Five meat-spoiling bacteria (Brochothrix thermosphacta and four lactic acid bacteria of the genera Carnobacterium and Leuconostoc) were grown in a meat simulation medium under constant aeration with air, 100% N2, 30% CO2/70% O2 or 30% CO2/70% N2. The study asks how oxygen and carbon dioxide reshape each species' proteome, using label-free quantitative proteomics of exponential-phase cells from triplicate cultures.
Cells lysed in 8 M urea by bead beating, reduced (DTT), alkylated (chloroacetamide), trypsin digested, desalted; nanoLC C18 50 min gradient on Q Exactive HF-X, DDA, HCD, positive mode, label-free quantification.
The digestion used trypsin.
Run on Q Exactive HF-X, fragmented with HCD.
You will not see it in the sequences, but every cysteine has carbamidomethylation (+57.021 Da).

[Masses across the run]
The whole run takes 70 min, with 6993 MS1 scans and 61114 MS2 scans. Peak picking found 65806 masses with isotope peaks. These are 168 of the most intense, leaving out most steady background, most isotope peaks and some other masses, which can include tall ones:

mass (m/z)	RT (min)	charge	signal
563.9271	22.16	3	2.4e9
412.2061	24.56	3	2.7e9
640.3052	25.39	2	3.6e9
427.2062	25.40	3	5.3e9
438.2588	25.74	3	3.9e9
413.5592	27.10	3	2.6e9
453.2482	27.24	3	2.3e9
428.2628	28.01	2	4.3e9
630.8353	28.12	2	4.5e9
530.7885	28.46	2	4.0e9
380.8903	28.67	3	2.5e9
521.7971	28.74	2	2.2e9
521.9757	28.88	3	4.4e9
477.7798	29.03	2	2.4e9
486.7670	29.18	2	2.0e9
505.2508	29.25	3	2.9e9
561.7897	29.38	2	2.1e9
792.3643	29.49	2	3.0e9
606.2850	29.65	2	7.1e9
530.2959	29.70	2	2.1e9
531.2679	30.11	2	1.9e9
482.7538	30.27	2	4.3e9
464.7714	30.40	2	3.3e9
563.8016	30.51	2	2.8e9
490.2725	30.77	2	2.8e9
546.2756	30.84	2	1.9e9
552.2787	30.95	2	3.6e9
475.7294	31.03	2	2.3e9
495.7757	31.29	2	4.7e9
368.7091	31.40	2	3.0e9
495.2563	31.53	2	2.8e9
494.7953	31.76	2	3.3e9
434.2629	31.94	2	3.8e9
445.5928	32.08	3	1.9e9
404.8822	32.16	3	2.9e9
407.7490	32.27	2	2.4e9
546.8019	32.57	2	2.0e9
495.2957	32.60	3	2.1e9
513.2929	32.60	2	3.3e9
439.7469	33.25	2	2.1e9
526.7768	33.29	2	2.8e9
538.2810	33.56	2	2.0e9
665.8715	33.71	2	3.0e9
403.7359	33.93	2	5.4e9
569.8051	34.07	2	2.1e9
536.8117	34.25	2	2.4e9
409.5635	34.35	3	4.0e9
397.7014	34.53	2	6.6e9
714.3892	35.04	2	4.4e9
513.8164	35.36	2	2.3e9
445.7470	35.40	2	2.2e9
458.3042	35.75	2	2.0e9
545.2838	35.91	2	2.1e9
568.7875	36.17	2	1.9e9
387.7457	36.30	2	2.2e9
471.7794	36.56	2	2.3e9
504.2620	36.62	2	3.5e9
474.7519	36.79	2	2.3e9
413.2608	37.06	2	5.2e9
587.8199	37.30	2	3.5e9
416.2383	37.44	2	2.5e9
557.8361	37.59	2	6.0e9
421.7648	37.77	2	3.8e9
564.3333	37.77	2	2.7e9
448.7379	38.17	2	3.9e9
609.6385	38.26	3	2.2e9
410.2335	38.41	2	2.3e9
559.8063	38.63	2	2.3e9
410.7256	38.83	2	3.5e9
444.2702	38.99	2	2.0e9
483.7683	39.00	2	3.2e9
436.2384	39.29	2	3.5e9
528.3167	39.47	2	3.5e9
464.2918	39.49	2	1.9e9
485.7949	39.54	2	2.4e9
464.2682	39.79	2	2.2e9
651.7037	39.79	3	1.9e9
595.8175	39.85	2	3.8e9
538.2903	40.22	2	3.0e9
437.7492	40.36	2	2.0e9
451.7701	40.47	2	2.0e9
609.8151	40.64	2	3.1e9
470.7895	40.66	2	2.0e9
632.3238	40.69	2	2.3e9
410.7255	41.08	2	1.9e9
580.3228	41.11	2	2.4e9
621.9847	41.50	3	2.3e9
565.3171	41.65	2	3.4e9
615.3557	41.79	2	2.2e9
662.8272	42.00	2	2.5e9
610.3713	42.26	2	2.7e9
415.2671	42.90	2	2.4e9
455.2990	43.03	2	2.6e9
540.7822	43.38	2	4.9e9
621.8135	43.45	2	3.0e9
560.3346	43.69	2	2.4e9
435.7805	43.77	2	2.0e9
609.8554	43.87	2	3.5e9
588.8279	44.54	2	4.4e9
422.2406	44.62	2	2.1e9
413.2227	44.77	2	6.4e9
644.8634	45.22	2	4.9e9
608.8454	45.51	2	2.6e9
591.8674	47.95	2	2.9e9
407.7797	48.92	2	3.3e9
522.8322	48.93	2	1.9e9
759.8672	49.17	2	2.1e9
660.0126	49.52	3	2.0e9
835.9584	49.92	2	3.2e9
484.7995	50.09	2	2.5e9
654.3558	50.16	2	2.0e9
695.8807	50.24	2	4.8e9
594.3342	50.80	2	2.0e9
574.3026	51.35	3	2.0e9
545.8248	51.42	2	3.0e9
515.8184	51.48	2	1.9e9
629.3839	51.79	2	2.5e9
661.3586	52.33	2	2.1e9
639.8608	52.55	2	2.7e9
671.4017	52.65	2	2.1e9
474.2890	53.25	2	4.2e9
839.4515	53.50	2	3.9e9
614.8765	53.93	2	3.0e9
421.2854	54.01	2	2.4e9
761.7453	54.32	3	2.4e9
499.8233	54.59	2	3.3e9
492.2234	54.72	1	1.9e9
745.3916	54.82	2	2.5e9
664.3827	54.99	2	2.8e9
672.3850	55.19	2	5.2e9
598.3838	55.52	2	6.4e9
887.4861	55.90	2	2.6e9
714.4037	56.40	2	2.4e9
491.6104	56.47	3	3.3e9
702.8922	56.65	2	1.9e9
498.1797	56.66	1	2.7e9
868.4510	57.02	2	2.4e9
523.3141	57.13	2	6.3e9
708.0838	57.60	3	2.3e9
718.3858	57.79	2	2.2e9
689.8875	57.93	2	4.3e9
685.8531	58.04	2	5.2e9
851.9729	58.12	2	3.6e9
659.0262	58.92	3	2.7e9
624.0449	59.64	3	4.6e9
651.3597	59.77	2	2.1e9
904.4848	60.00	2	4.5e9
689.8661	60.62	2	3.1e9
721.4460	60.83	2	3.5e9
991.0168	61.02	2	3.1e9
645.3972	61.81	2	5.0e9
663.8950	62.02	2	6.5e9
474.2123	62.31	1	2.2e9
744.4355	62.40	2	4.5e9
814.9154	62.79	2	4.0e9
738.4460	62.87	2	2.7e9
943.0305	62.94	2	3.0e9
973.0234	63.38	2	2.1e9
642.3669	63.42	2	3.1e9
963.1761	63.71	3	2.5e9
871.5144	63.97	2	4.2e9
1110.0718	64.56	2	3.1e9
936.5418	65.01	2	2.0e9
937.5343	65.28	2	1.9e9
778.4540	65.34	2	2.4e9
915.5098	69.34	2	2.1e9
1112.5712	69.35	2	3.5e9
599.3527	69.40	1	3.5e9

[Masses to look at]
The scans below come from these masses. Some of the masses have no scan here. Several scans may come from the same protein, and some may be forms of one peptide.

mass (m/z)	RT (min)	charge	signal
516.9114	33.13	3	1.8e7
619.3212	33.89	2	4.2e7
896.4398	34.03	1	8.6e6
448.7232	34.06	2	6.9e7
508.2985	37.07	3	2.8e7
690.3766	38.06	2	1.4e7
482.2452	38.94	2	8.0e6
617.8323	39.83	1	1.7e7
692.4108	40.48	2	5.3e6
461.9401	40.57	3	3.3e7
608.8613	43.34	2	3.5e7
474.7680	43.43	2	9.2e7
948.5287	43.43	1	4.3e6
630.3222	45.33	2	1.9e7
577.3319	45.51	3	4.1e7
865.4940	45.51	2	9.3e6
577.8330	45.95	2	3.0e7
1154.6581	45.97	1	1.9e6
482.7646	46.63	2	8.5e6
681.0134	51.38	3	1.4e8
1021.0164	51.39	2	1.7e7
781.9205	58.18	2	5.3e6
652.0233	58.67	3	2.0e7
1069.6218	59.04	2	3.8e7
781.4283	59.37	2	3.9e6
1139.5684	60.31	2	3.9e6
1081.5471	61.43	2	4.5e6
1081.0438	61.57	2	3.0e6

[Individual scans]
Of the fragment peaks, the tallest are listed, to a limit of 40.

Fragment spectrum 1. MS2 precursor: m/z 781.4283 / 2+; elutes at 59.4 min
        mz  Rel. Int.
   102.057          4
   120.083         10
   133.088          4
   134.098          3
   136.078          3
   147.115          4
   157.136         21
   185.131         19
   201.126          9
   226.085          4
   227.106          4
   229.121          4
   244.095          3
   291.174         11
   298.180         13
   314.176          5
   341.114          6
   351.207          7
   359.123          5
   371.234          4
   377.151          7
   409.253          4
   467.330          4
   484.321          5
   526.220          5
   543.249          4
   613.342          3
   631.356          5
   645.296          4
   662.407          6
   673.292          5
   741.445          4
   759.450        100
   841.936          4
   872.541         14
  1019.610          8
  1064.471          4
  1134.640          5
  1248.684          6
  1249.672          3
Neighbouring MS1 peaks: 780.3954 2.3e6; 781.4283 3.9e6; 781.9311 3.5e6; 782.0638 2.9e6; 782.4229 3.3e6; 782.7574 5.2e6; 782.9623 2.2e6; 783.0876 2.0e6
Peak labels: 147.115 (y1), 351.207 (y3), 759.450 (y7), 872.541 (y8), 1019.610 (y9), 1134.640 (y10), 1248.684 (y11), 185.131 (b2), 314.176 (b3), 543.249 (b5), 741.445 (y7-H2O), 526.220 (b5-NH3), 673.292 (b6-NH3), 157.136 (a2), 226.085 (internal-EN-H2O), 244.095 (internal-EN), 341.114 (internal-END-H2O), 359.123 (internal-END), 377.151 (internal-NDF), 409.253 (internal-LPPT), 613.342 (internal-PPTIGF), 102.057 (Imm-E), 120.083 (Imm-F)
Peptide matches:
#1 ALENDFLPPTIGFK (very strong, 99%)
Protein: 3-oxoacyl-[acyl-carrier-protein] synthase 2 (fabF, A0A2R7ZZI3)

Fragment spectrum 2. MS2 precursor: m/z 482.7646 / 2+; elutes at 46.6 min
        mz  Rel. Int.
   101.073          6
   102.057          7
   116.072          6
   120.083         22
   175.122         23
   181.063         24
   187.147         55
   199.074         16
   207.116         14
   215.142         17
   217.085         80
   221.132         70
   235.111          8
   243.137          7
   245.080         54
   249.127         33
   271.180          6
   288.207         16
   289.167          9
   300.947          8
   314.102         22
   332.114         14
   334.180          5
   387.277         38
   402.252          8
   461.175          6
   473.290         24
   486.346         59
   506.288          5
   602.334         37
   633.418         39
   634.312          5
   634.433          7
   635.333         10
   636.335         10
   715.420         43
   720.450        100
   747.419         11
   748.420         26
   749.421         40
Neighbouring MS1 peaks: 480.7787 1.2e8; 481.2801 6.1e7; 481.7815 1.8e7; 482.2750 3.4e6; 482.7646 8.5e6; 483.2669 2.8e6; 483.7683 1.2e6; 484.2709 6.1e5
Peak labels: 175.122 (y1), 288.207 (y2), 387.277 (y3), 486.346 (y4), 633.418 (y5), 720.450 (y6), 245.080 (b2), 332.114 (b3), 271.180 (y2-NH3), 314.102 (b3-H2O), 461.175 (b4-H2O), 217.085 (a2), 207.116 (internal-SF-CO), 235.111 (internal-SF), 334.180 (internal-SFV), 102.057 (Imm-E), 120.083 (Imm-F)
Peptide matches:
#1 DESFVVIR (very strong, 99%)
Protein: Uncharacterized protein (CKN69_11345, A0A5F0MCN4)
Probably co-isolated: TFIEALGGR (2+), giving 249.127 (b2), 289.167 (y3), 402.252 (y4), 473.290 (y5), 602.334 (y6), 715.420 (y7)

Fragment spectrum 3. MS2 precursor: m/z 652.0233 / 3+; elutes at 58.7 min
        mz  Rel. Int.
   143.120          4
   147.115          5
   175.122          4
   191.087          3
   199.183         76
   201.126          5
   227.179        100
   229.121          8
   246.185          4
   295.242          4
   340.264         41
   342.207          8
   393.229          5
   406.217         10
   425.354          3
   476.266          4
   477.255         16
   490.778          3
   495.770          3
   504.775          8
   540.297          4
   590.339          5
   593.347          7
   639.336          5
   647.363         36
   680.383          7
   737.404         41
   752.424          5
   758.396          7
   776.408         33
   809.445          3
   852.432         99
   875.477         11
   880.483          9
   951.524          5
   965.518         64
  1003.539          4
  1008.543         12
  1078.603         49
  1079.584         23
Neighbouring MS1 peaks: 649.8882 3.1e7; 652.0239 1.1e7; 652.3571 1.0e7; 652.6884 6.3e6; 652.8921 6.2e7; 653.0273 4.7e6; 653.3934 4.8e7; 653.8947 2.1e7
Peak labels: 147.115 (y1), 246.185 (y2), 406.217 (y3), 477.255 (y4), 590.339 (y5), 647.363 (y6), 776.408 (y7), 875.477 (y8), 1003.539 (y10), 639.336 (b6), 752.424 (b7), 809.445 (b8), 880.483 (b9), 951.524 (b10), 476.266 (b10++), 1008.543 (b11), 504.775 (b11++), 1079.584 (b12), 540.297 (b12++), 758.396 (y7-H2O), 495.770 (b11-H2O++), 191.087 (a2)
Peptide matches:
#1 SMIGHLLGAAGAVEGIACVK (very strong, 98%)
Protein: 3-oxoacyl-[acyl-carrier-protein] synthase 2 (fabF, A0A2R7ZZI3)
Probably co-isolated: LLLIDGSSIAFR (2+), giving 175.122 (y1), 227.179 (b2), 340.264 (b3), 393.229 (y3), 593.347 (y5), 680.383 (y6), 737.404 (y7), 852.432 (y8), 965.518 (y9), 1078.603 (y10)

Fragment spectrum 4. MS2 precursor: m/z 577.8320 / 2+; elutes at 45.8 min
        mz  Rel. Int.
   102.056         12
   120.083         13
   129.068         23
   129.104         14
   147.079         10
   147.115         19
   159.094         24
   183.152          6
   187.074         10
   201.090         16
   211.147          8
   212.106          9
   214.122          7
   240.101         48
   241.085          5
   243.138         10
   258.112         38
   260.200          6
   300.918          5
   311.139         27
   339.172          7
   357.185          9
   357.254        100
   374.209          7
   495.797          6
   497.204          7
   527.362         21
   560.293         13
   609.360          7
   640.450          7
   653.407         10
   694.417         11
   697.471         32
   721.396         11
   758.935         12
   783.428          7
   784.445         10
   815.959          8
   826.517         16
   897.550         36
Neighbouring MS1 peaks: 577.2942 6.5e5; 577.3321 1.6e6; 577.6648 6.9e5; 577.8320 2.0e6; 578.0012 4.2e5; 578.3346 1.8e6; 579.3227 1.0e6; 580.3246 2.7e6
Peak labels: 147.115 (y1), 260.200 (y2), 357.254 (y3), 527.362 (y5), 640.450 (y6), 697.471 (y7), 826.517 (y8), 897.550 (y9), 258.112 (b2), 129.104 (y1-H2O), 240.101 (b2-H2O), 241.085 (b2-NH3), 311.139 (b3-H2O), 497.204 (b5-H2O), 102.056 (a1), 183.152 (internal-IP-CO), 187.074 (internal-EG), 201.090 (internal-AE), 211.147 (internal-IP), 357.185 (internal-EGLG)
Peptide matches:
#1 EQAEGLGIPLK (very strong, 99%)
Protein: Ribose-5-phosphate isomerase A (rpiA, A0A5E9H5K3)

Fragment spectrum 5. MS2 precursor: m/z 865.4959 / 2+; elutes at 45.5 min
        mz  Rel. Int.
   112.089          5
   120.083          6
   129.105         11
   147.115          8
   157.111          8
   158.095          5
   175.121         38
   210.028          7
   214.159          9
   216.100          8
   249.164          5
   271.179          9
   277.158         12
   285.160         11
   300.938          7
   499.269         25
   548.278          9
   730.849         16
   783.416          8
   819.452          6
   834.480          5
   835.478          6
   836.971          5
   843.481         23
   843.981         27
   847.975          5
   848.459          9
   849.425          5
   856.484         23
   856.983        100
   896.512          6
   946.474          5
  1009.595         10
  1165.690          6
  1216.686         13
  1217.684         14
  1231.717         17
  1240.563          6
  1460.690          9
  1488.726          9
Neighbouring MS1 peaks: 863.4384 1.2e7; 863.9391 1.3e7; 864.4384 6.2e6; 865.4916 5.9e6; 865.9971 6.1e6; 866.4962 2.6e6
Peak labels: 175.121 (y1), 834.480 (y8), 1231.717 (y12), 499.269 (b4), 783.416 (b7), 896.512 (b8), 1009.595 (b9), 1165.690 (b11), 157.111 (y1-H2O), 158.095 (y1-NH3), 548.278 (y5-NH3), 856.484 (p-H2O++), 856.983 (p-NH3++), 285.160 (internal-GLN), 112.089 (Imm-R-NH3)
Peptide matches:
#1 RVNEGLNIIGVTTSTR (strong, 90%)
Protein: Ribose-5-phosphate isomerase A (rpiA, A0A5E9H5K3)

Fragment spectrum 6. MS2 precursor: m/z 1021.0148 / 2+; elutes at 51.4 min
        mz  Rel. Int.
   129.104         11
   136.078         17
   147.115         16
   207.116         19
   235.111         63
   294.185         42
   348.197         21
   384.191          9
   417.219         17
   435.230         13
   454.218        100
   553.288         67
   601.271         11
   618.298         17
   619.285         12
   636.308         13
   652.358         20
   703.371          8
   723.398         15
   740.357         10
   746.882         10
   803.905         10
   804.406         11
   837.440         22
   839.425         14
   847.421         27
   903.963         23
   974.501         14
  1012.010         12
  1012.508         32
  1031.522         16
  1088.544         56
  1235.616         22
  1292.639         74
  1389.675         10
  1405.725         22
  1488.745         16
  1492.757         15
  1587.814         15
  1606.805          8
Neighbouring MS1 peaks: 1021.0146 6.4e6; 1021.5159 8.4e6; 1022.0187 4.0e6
Peak labels: 147.115 (y1), 294.185 (y2), 454.218 (y3), 553.288 (y4), 652.358 (y5), 723.398 (y6), 837.440 (y7), 974.501 (y8), 1031.522 (y9), 1088.544 (y10), 1235.616 (y11), 1292.639 (y12), 1405.725 (y13), 703.371 (y13++), 1492.757 (y14), 746.882 (y14++), 1606.805 (y15), 803.905 (y15++), 847.421 (y16++), 903.963 (y17++), 235.111 (b2), 348.197 (b3), 435.230 (b4), 636.308 (b6), 1389.675 (b14), 1488.745 (b15), 1587.814 (b16), 129.104 (y1-H2O), 417.219 (b4-H2O), 618.298 (b6-H2O), 619.285 (b6-NH3), 207.116 (a2), 1012.010 (p-H2O++), 1012.508 (p-NH3++), 136.078 (Imm-Y), 804.406 (y15++ 13C)
Peptide matches:
#1 YALSNSLGFGGHNAVVCFK (very strong, 99%)
Protein: 3-oxoacyl-[acyl-carrier-protein] synthase 2 (fabF, A0A2R7ZZI3)

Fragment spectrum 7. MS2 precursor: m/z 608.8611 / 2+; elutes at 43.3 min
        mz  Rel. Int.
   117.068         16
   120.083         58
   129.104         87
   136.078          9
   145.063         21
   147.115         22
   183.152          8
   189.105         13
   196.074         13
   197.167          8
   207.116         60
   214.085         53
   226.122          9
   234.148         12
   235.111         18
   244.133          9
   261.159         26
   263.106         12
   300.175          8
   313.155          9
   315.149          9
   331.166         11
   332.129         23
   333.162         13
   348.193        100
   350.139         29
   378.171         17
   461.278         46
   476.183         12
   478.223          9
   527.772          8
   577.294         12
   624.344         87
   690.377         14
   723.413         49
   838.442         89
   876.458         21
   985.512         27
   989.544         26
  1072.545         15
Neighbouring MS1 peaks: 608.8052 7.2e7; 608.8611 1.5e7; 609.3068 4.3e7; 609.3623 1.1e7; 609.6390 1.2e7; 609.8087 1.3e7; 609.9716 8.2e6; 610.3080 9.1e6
Peak labels: 147.115 (y1), 234.148 (y2), 478.223 (y4), 577.294 (y5), 690.377 (y6), 876.458 (y7), 989.544 (y8), 129.104 (y1-H2O)
Peptide matches:
#1 KVIWIVDESK (strong, 90%)
Protein: Ribose-5-phosphate isomerase A (rpiA, A0A5E9H5K3)

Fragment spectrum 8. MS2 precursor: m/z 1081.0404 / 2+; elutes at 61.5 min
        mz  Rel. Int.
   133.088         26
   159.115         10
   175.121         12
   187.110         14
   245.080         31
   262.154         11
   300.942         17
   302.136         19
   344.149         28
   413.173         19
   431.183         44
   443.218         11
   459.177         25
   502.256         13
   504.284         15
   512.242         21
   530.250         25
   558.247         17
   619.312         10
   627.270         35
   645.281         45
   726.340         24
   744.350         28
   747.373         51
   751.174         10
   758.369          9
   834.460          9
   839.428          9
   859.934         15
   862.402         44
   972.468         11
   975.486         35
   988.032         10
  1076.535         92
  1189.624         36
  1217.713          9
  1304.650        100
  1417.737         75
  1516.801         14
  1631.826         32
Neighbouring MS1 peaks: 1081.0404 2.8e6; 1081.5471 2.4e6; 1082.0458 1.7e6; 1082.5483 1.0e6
Peak labels: 175.121 (y1), 262.154 (y2), 504.284 (y4), 619.312 (y5), 747.373 (y7), 862.402 (y8), 975.486 (y9), 1076.535 (y10), 1189.624 (y11), 1304.650 (y12), 1417.737 (y13), 1516.801 (y14), 1631.826 (y15), 187.110 (b2), 302.136 (b3), 431.183 (b4), 530.250 (b5), 645.281 (b6), 744.350 (b7), 972.468 (b9), 413.173 (b4-H2O), 512.242 (b5-H2O), 627.270 (b6-H2O), 726.340 (b7-H2O), 839.428 (b8-H2O), 159.115 (a2), 502.256 (a5), 245.080 (internal-DE), 344.149 (internal-VDE), 443.218 (internal-VDEV), 459.177 (internal-DEVD)
Peptide matches:
#1 SVDEVDVIDITIDGADEISR (very strong, 99%)
Protein: Ribose-5-phosphate isomerase A (rpiA, A0A5E9H5K3)

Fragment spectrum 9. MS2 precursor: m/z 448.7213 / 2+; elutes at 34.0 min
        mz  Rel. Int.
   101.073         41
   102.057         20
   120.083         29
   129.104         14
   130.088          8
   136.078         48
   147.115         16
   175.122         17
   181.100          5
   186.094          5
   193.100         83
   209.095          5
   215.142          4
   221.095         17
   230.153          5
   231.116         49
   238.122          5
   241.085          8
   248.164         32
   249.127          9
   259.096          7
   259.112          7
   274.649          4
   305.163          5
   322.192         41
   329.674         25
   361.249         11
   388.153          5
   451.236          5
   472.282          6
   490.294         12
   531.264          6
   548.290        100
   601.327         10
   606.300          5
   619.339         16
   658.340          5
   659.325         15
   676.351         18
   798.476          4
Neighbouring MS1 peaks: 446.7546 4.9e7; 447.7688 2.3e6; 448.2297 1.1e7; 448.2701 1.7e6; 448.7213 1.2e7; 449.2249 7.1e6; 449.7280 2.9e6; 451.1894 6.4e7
Peak labels: 175.122 (y1), 322.192 (y2), 451.236 (y3), 548.290 (y4), 274.649 (y4++), 676.351 (y5), 221.095 (b2), 305.163 (y2-NH3), 531.264 (y4-NH3), 658.340 (y5-H2O), 659.325 (y5-NH3), 329.674 (y5-H2O++), 193.100 (a2), 101.073 (Imm-Q), 102.057 (Imm-E), 120.083 (Imm-F), 136.078 (Imm-Y)
Peptide matches:
#1 GYQPEFR (very strong, 99%)
Protein: Ribose-5-phosphate isomerase A (rpiA, A0A5E9H5K3)

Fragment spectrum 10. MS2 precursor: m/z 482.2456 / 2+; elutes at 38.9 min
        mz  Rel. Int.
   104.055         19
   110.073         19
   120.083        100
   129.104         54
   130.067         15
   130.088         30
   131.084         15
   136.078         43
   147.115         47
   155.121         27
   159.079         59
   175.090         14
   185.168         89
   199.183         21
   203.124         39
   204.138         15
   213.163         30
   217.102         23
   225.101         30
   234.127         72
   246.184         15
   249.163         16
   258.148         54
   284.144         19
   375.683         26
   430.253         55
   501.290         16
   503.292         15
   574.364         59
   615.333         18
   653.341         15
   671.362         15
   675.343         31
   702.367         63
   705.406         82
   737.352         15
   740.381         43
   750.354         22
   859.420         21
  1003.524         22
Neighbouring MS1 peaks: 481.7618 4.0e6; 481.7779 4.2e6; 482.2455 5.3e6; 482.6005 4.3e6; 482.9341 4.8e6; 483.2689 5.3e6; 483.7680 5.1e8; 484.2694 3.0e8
Peak labels: 147.115 (y1), 430.253 (y3), 501.290 (y4), 615.333 (y5), 702.367 (y6), 129.104 (y1-H2O), 130.088 (y1-NH3), 234.127 (a2), 120.083 (Imm-F)
Peptide matches:
#1 NFSNAPWK (very strong, 99%)
Protein: Uncharacterized protein (CKN69_11345, A0A5F0MCN4)

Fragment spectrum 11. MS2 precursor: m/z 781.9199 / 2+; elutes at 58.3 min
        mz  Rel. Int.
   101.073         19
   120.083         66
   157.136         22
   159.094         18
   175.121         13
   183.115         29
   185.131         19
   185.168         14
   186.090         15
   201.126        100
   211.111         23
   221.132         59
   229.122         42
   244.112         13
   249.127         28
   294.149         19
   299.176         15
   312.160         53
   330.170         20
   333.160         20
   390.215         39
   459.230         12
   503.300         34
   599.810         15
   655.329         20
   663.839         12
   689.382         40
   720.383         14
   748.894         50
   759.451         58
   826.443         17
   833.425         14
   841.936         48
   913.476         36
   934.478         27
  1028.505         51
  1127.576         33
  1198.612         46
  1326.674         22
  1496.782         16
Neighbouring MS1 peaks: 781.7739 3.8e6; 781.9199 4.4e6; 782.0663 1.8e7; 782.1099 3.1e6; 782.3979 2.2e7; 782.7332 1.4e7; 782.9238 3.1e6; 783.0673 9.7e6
Peak labels: none
Peptide matches: unknown

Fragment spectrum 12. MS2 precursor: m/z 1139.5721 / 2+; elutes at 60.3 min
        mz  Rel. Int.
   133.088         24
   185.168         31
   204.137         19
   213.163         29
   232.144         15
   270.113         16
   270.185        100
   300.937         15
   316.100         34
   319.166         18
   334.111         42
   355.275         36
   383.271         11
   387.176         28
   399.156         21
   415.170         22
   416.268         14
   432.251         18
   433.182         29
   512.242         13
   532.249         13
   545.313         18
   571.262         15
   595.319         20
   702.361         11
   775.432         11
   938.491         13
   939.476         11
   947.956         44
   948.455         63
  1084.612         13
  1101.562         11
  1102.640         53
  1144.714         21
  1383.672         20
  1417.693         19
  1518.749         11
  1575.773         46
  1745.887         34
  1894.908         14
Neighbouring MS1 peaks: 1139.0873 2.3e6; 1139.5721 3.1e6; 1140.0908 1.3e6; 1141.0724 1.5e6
Peak labels: 232.144 (y2), 416.268 (y4), 545.313 (y5), 775.432 (y7), 938.491 (y8), 1101.562 (y9), 1417.693 (y13), 1518.749 (y14), 1575.773 (y15), 1745.887 (y17), 334.111 (b3), 433.182 (b4), 532.249 (b5), 702.361 (b7), 270.113 (b3-CH4SO), 316.100 (b3-H2O), 415.170 (b4-H2O), 571.262 (b6-H2O), 270.185 (internal-VGL)
Peptide matches:
#1 EGM[Oxidation]VVGLGTGSTAYYMVEALGR at M+1 (strong, 90%)
Protein: Ribose-5-phosphate isomerase A (rpiA, A0A5E9H5K3)

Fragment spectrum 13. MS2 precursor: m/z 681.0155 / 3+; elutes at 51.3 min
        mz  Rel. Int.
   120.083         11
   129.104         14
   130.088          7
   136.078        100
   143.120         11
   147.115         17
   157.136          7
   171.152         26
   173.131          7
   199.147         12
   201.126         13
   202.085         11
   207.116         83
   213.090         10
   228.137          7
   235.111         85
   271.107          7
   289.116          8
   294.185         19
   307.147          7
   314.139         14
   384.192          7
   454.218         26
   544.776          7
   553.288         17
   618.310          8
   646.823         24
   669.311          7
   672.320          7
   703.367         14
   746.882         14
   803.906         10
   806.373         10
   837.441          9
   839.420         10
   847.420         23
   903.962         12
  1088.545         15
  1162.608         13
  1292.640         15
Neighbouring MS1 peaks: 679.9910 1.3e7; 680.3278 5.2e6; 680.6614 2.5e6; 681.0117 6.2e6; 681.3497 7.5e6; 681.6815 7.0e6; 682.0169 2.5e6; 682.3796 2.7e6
The same neutral mass as scan 6, in a different charge state and at about the same time. The peaks in common include scan 6's y7, y10, y12, y13++, y14++, y15++, y16++ and y17++.
Peak labels: 147.115 (y1), 294.185 (y2), 454.218 (y3), 553.288 (y4), 837.441 (y7), 1088.545 (y10), 544.776 (y10++), 618.310 (y11++), 1292.640 (y12), 646.823 (y12++), 703.367 (y13++), 746.882 (y14++), 803.906 (y15++), 847.420 (y16++), 903.962 (y17++), 235.111 (b2), 129.104 (y1-H2O), 130.088 (y1-NH3), 207.116 (a2), 171.152 (internal-VV-CO), 173.131 (internal-LS-CO), 199.147 (internal-VV), 201.126 (internal-LS), 202.085 (internal-SN), 271.107 (internal-SNS-H2O), 289.116 (internal-SNS), 120.083 (Imm-F), 136.078 (Imm-Y)
Peptide matches:
#1 YALSNSLGFGGHNAVVCFK (very strong, 99%)
Protein: 3-oxoacyl-[acyl-carrier-protein] synthase 2 (fabF, A0A2R7ZZI3)

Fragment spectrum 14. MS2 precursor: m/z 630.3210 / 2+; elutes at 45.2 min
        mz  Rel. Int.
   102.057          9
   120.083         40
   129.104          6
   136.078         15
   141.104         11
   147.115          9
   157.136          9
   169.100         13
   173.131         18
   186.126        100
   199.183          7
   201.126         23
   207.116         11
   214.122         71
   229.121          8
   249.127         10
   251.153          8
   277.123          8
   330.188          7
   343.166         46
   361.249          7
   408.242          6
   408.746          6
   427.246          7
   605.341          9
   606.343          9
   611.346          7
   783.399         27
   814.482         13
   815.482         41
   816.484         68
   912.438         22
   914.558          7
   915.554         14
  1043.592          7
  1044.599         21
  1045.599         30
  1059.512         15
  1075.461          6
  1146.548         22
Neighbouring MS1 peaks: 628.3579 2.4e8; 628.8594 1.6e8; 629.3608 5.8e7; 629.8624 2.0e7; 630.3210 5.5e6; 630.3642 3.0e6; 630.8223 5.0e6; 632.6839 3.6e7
Peak labels: 147.115 (y1), 361.249 (y3), 611.346 (y5), 783.399 (y7), 912.438 (y8), 1059.512 (y9), 1146.548 (y10), 201.126 (b2), 129.104 (y1-H2O), 330.188 (b3-H2O), 173.131 (a2), 102.057 (Imm-E), 120.083 (Imm-F), 136.078 (Imm-Y)
Peptide matches:
#1 ISFEGDSYTLK (very strong, 99%)
Protein: Uncharacterized protein (CKN69_11345, A0A5F0MCN4)

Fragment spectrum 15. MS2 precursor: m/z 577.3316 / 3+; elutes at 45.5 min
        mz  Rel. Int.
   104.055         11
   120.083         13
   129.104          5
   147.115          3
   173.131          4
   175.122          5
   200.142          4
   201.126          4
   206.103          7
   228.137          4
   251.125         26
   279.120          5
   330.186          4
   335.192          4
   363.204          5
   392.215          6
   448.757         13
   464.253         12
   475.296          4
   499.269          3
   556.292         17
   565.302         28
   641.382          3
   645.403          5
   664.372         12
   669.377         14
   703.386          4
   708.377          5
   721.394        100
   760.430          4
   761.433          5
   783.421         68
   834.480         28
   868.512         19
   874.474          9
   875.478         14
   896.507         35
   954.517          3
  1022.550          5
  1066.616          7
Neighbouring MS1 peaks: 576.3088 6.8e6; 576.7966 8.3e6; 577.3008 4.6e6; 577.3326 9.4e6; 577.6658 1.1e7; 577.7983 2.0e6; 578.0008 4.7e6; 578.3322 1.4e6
Same neutral mass as scan 5, in a different charge state and at about the same time. Shared peaks include that scan's b4, b7, b8, y1 and y8.
Peak labels: 175.122 (y1), 363.204 (y3), 464.253 (y4), 565.302 (y5), 664.372 (y6), 721.394 (y7), 834.480 (y8), 499.269 (b4), 556.292 (b5), 669.377 (b6), 335.192 (b6++), 783.421 (b7), 392.215 (b7++), 896.507 (b8), 448.757 (b8++), 1066.616 (b10), 703.386 (y7-H2O), 120.083 (b2-NH3++), 641.382 (a6), 868.512 (a8), 173.131 (internal-VT-CO), 200.142 (internal-LN-CO), 201.126 (internal-VT), 228.137 (internal-LN)
Peptide matches:
#1 RVNEGLNIIGVTTSTR (very strong, 99%)
Protein: Ribose-5-phosphate isomerase A (rpiA, A0A5E9H5K3)
Probably co-isolated: MFNDGLTNLK (2+), giving 147.115 (y1), 279.120 (b2), 475.296 (y4), 645.403 (y6), 760.430 (y7), 874.474 (y8)

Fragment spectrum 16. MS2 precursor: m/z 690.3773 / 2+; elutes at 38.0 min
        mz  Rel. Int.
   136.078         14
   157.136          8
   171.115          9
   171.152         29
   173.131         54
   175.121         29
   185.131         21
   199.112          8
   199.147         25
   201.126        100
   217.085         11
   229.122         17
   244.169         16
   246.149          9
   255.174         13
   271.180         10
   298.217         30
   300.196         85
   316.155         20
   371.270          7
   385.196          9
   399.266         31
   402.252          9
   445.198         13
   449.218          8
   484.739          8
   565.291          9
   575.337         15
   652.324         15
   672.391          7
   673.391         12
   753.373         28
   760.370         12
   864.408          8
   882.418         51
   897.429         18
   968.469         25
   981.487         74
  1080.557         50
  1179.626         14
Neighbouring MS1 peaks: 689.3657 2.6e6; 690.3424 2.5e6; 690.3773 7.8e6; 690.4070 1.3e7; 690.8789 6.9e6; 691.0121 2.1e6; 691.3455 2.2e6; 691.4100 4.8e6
Peak labels: 565.291 (y5), 652.324 (y6), 753.373 (y7), 882.418 (y8), 981.487 (y9), 1080.557 (y10), 1179.626 (y11), 201.126 (b2), 300.196 (b3), 399.266 (b4), 864.408 (y8-H2O), 173.131 (a2), 371.270 (a4), 171.152 (internal-VV-CO), 199.147 (internal-VV), 229.122 (internal-VE), 298.217 (internal-VVV)
Peptide matches:
#1 SLVVVETSSTTEK (very strong, 99%)
Protein: Uncharacterized protein (CKN69_11345, A0A5F0MCN4)

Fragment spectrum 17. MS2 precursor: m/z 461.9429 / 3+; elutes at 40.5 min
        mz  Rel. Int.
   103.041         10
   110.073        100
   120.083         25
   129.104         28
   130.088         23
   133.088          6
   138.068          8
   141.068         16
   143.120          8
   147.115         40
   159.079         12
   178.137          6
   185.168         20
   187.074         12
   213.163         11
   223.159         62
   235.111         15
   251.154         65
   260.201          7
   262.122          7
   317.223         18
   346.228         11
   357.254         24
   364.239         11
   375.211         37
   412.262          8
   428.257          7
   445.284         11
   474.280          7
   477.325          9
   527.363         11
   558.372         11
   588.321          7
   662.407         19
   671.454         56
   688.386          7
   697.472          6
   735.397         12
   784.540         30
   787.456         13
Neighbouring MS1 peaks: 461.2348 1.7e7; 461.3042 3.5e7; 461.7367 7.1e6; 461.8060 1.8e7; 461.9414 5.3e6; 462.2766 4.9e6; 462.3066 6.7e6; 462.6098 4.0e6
Relative to scan 4, the neutral mass is about 229.16 Da heavier. Recurring here: scan 4's y1, y2, y3, y5 and y7.
Peak labels: 147.115 (y1), 260.201 (y2), 357.254 (y3), 527.363 (y5), 697.472 (y7), 428.257 (y12+++), 129.104 (y1-H2O), 130.088 (y1-NH3)
Peptide matches:
#1 TKEQAEGLGIPLK (strong, 90%)
Protein: Ribose-5-phosphate isomerase A (rpiA, A0A5E9H5K3)

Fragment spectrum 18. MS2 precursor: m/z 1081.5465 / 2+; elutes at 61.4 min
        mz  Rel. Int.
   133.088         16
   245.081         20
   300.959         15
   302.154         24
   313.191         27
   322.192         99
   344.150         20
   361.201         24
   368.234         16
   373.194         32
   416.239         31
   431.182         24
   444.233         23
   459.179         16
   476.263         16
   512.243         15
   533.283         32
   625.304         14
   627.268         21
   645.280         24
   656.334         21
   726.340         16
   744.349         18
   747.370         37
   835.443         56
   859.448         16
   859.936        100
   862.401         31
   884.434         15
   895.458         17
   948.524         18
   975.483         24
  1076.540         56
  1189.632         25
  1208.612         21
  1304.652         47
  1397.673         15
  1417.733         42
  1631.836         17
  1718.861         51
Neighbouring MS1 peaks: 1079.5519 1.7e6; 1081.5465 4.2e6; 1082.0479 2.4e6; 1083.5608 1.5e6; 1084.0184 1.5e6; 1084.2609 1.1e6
Peak labels: 747.370 (y7), 862.401 (y8), 975.483 (y9), 1076.540 (y10), 1189.632 (y11), 1304.652 (y12), 1417.733 (y13), 1631.836 (y15), 431.182 (b4), 645.280 (b6), 744.349 (b7), 512.243 (b5-H2O), 627.268 (b6-H2O), 726.340 (b7-H2O), 344.150 (internal-VDE), 459.179 (internal-DEVD)
Peptide matches:
#1 SVDEVDVIDITIDGADEISR at M+1 (strong, 90%)
Protein: Ribose-5-phosphate isomerase A (rpiA, A0A5E9H5K3)

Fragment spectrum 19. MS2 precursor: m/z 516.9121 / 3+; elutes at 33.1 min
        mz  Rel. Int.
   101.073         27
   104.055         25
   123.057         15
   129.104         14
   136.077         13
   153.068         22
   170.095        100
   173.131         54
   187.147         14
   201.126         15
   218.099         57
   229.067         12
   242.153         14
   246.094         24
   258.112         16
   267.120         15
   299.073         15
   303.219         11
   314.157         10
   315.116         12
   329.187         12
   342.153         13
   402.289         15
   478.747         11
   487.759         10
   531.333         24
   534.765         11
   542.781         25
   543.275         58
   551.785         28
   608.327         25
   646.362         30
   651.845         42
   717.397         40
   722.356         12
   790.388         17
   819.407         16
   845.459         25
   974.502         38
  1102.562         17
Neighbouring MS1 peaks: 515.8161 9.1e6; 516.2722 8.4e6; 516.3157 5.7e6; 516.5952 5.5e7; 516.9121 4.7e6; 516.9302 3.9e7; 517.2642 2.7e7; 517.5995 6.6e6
Peak labels: 303.219 (y2), 267.120 (a2), 104.055 (Imm-M), 136.077 (Imm-Y)
Peptide matches:
#1 MYSDQYEESIRK (weak, 60%)
Protein: Uncharacterized protein (CKN69_11345, A0A5F0MCN4), if the peptide is right

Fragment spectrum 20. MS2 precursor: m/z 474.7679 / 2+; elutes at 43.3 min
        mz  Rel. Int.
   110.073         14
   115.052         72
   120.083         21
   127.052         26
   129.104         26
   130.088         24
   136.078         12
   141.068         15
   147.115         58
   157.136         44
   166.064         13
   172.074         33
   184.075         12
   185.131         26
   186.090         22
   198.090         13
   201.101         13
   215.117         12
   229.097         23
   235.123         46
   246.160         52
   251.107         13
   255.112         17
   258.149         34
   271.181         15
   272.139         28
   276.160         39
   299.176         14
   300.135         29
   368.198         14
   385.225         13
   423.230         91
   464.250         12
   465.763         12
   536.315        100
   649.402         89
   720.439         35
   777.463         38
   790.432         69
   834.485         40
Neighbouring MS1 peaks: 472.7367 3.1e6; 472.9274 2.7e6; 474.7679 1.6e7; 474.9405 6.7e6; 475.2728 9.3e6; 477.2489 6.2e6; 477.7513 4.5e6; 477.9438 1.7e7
Peak labels: 147.115 (y1), 276.160 (y2), 423.230 (y3), 536.315 (y4), 649.402 (y5), 720.439 (y6), 777.463 (y7), 834.485 (y8), 115.052 (b2), 172.074 (b3), 229.097 (b4), 300.135 (b5), 129.104 (y1-H2O), 130.088 (y1-NH3), 258.149 (y2-H2O), 201.101 (a4), 272.139 (a5), 465.763 (p-H2O++), 157.136 (internal-AL-CO), 185.131 (internal-AL), 186.090 (internal-GGA), 299.176 (internal-GGAL), 120.083 (Imm-F)
Peptide matches:
#1 GGGGALLFEK (very strong, 99%)
Protein: Ribose-5-phosphate isomerase A (rpiA, A0A5E9H5K3)

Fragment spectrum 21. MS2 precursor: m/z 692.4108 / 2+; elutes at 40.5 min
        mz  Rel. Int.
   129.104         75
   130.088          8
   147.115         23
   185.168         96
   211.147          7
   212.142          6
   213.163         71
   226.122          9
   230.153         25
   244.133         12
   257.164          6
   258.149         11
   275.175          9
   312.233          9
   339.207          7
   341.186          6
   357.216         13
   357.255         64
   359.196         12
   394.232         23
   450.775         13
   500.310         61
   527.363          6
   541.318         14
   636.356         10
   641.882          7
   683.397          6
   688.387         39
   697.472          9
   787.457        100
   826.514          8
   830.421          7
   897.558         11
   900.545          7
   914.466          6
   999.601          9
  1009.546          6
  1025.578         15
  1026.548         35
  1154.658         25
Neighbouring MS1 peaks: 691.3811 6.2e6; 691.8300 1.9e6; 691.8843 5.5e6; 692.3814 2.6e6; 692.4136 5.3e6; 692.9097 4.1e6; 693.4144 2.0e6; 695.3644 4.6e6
Same neutral mass as scan 17, in a different charge state and at about the same time. The peaks in common include that scan's y1, y3, y5 and y7.
Peak labels: 147.115 (y1), 357.255 (y3), 527.363 (y5), 697.472 (y7), 826.514 (y8), 897.558 (y9), 1154.658 (y11), 641.882 (y12++), 230.153 (b2), 359.196 (b3), 914.466 (b9), 129.104 (y1-H2O), 130.088 (y1-NH3), 212.142 (b2-H2O), 341.186 (b3-H2O), 1009.546 (b10-H2O), 683.397 (p-H2O++)
Peptide matches:
#1 TKEQAEGLGIPLK (strong, 90%)
Protein: Ribose-5-phosphate isomerase A (rpiA, A0A5E9H5K3)

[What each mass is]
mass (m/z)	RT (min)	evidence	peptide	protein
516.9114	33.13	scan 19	MYSDQYEESIRK (uncertain)	Uncharacterized protein (A0A5F0MCN4), if the peptide is right
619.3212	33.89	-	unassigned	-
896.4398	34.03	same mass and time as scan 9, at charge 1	GYQPEFR	rpiA
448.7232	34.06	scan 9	GYQPEFR	rpiA
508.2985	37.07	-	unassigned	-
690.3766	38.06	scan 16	SLVVVETSSTTEK	Uncharacterized protein (A0A5F0MCN4)
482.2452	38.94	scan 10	NFSNAPWK	Uncharacterized protein (A0A5F0MCN4)
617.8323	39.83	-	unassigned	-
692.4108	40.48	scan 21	TKEQAEGLGIPLK	rpiA
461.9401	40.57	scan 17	TKEQAEGLGIPLK	rpiA
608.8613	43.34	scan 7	KVIWIVDESK	rpiA
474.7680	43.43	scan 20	GGGGALLFEK	rpiA
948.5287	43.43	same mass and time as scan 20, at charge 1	GGGGALLFEK	rpiA
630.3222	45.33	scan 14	ISFEGDSYTLK	Uncharacterized protein (A0A5F0MCN4)
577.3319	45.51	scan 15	RVNEGLNIIGVTTSTR	rpiA
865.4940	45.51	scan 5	RVNEGLNIIGVTTSTR	rpiA
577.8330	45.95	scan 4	EQAEGLGIPLK	rpiA
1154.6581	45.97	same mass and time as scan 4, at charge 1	EQAEGLGIPLK	rpiA
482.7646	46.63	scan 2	DESFVVIR	Uncharacterized protein (A0A5F0MCN4)
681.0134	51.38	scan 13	YALSNSLGFGGHNAVVCFK	fabF
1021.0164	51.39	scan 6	YALSNSLGFGGHNAVVCFK	fabF
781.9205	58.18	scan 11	unassigned	-
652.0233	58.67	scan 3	SMIGHLLGAAGAVEGIACVK	fabF
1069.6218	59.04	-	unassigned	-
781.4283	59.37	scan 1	ALENDFLPPTIGFK	fabF
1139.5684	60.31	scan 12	EGM[Oxidation]VVGLGTGSTAYYMVEALGR at M+1	rpiA
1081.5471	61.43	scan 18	SVDEVDVIDITIDGADEISR at M+1	rpiA
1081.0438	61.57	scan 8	SVDEVDVIDITIDGADEISR	rpiA

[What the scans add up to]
- Scans 1, 3, 6 and 13: 3 peptides of 3-oxoacyl-[acyl-carrier-protein] synthase 2 (fabF, A0A2R7ZZI3). These scans cover residues 334-367 and 390-408 of its 413 residues.
- Scans 2, 10, 14 and 16: 4 peptides of Uncharacterized protein (CKN69_11345, A0A5F0MCN4). These scans cover residues 101-108, 111-123, 169-176 and 203-213 of its 247 residues. Scan 19 may belong here too.
- Scans 4, 5, 7, 8, 9, 12, 15, 17, 18, 20 and 21: 8 peptides of Ribose-5-phosphate isomerase A (rpiA, A0A5E9H5K3). These scans cover residues 17-87, 94-103, 111-120 and 150-156 of its 223 residues.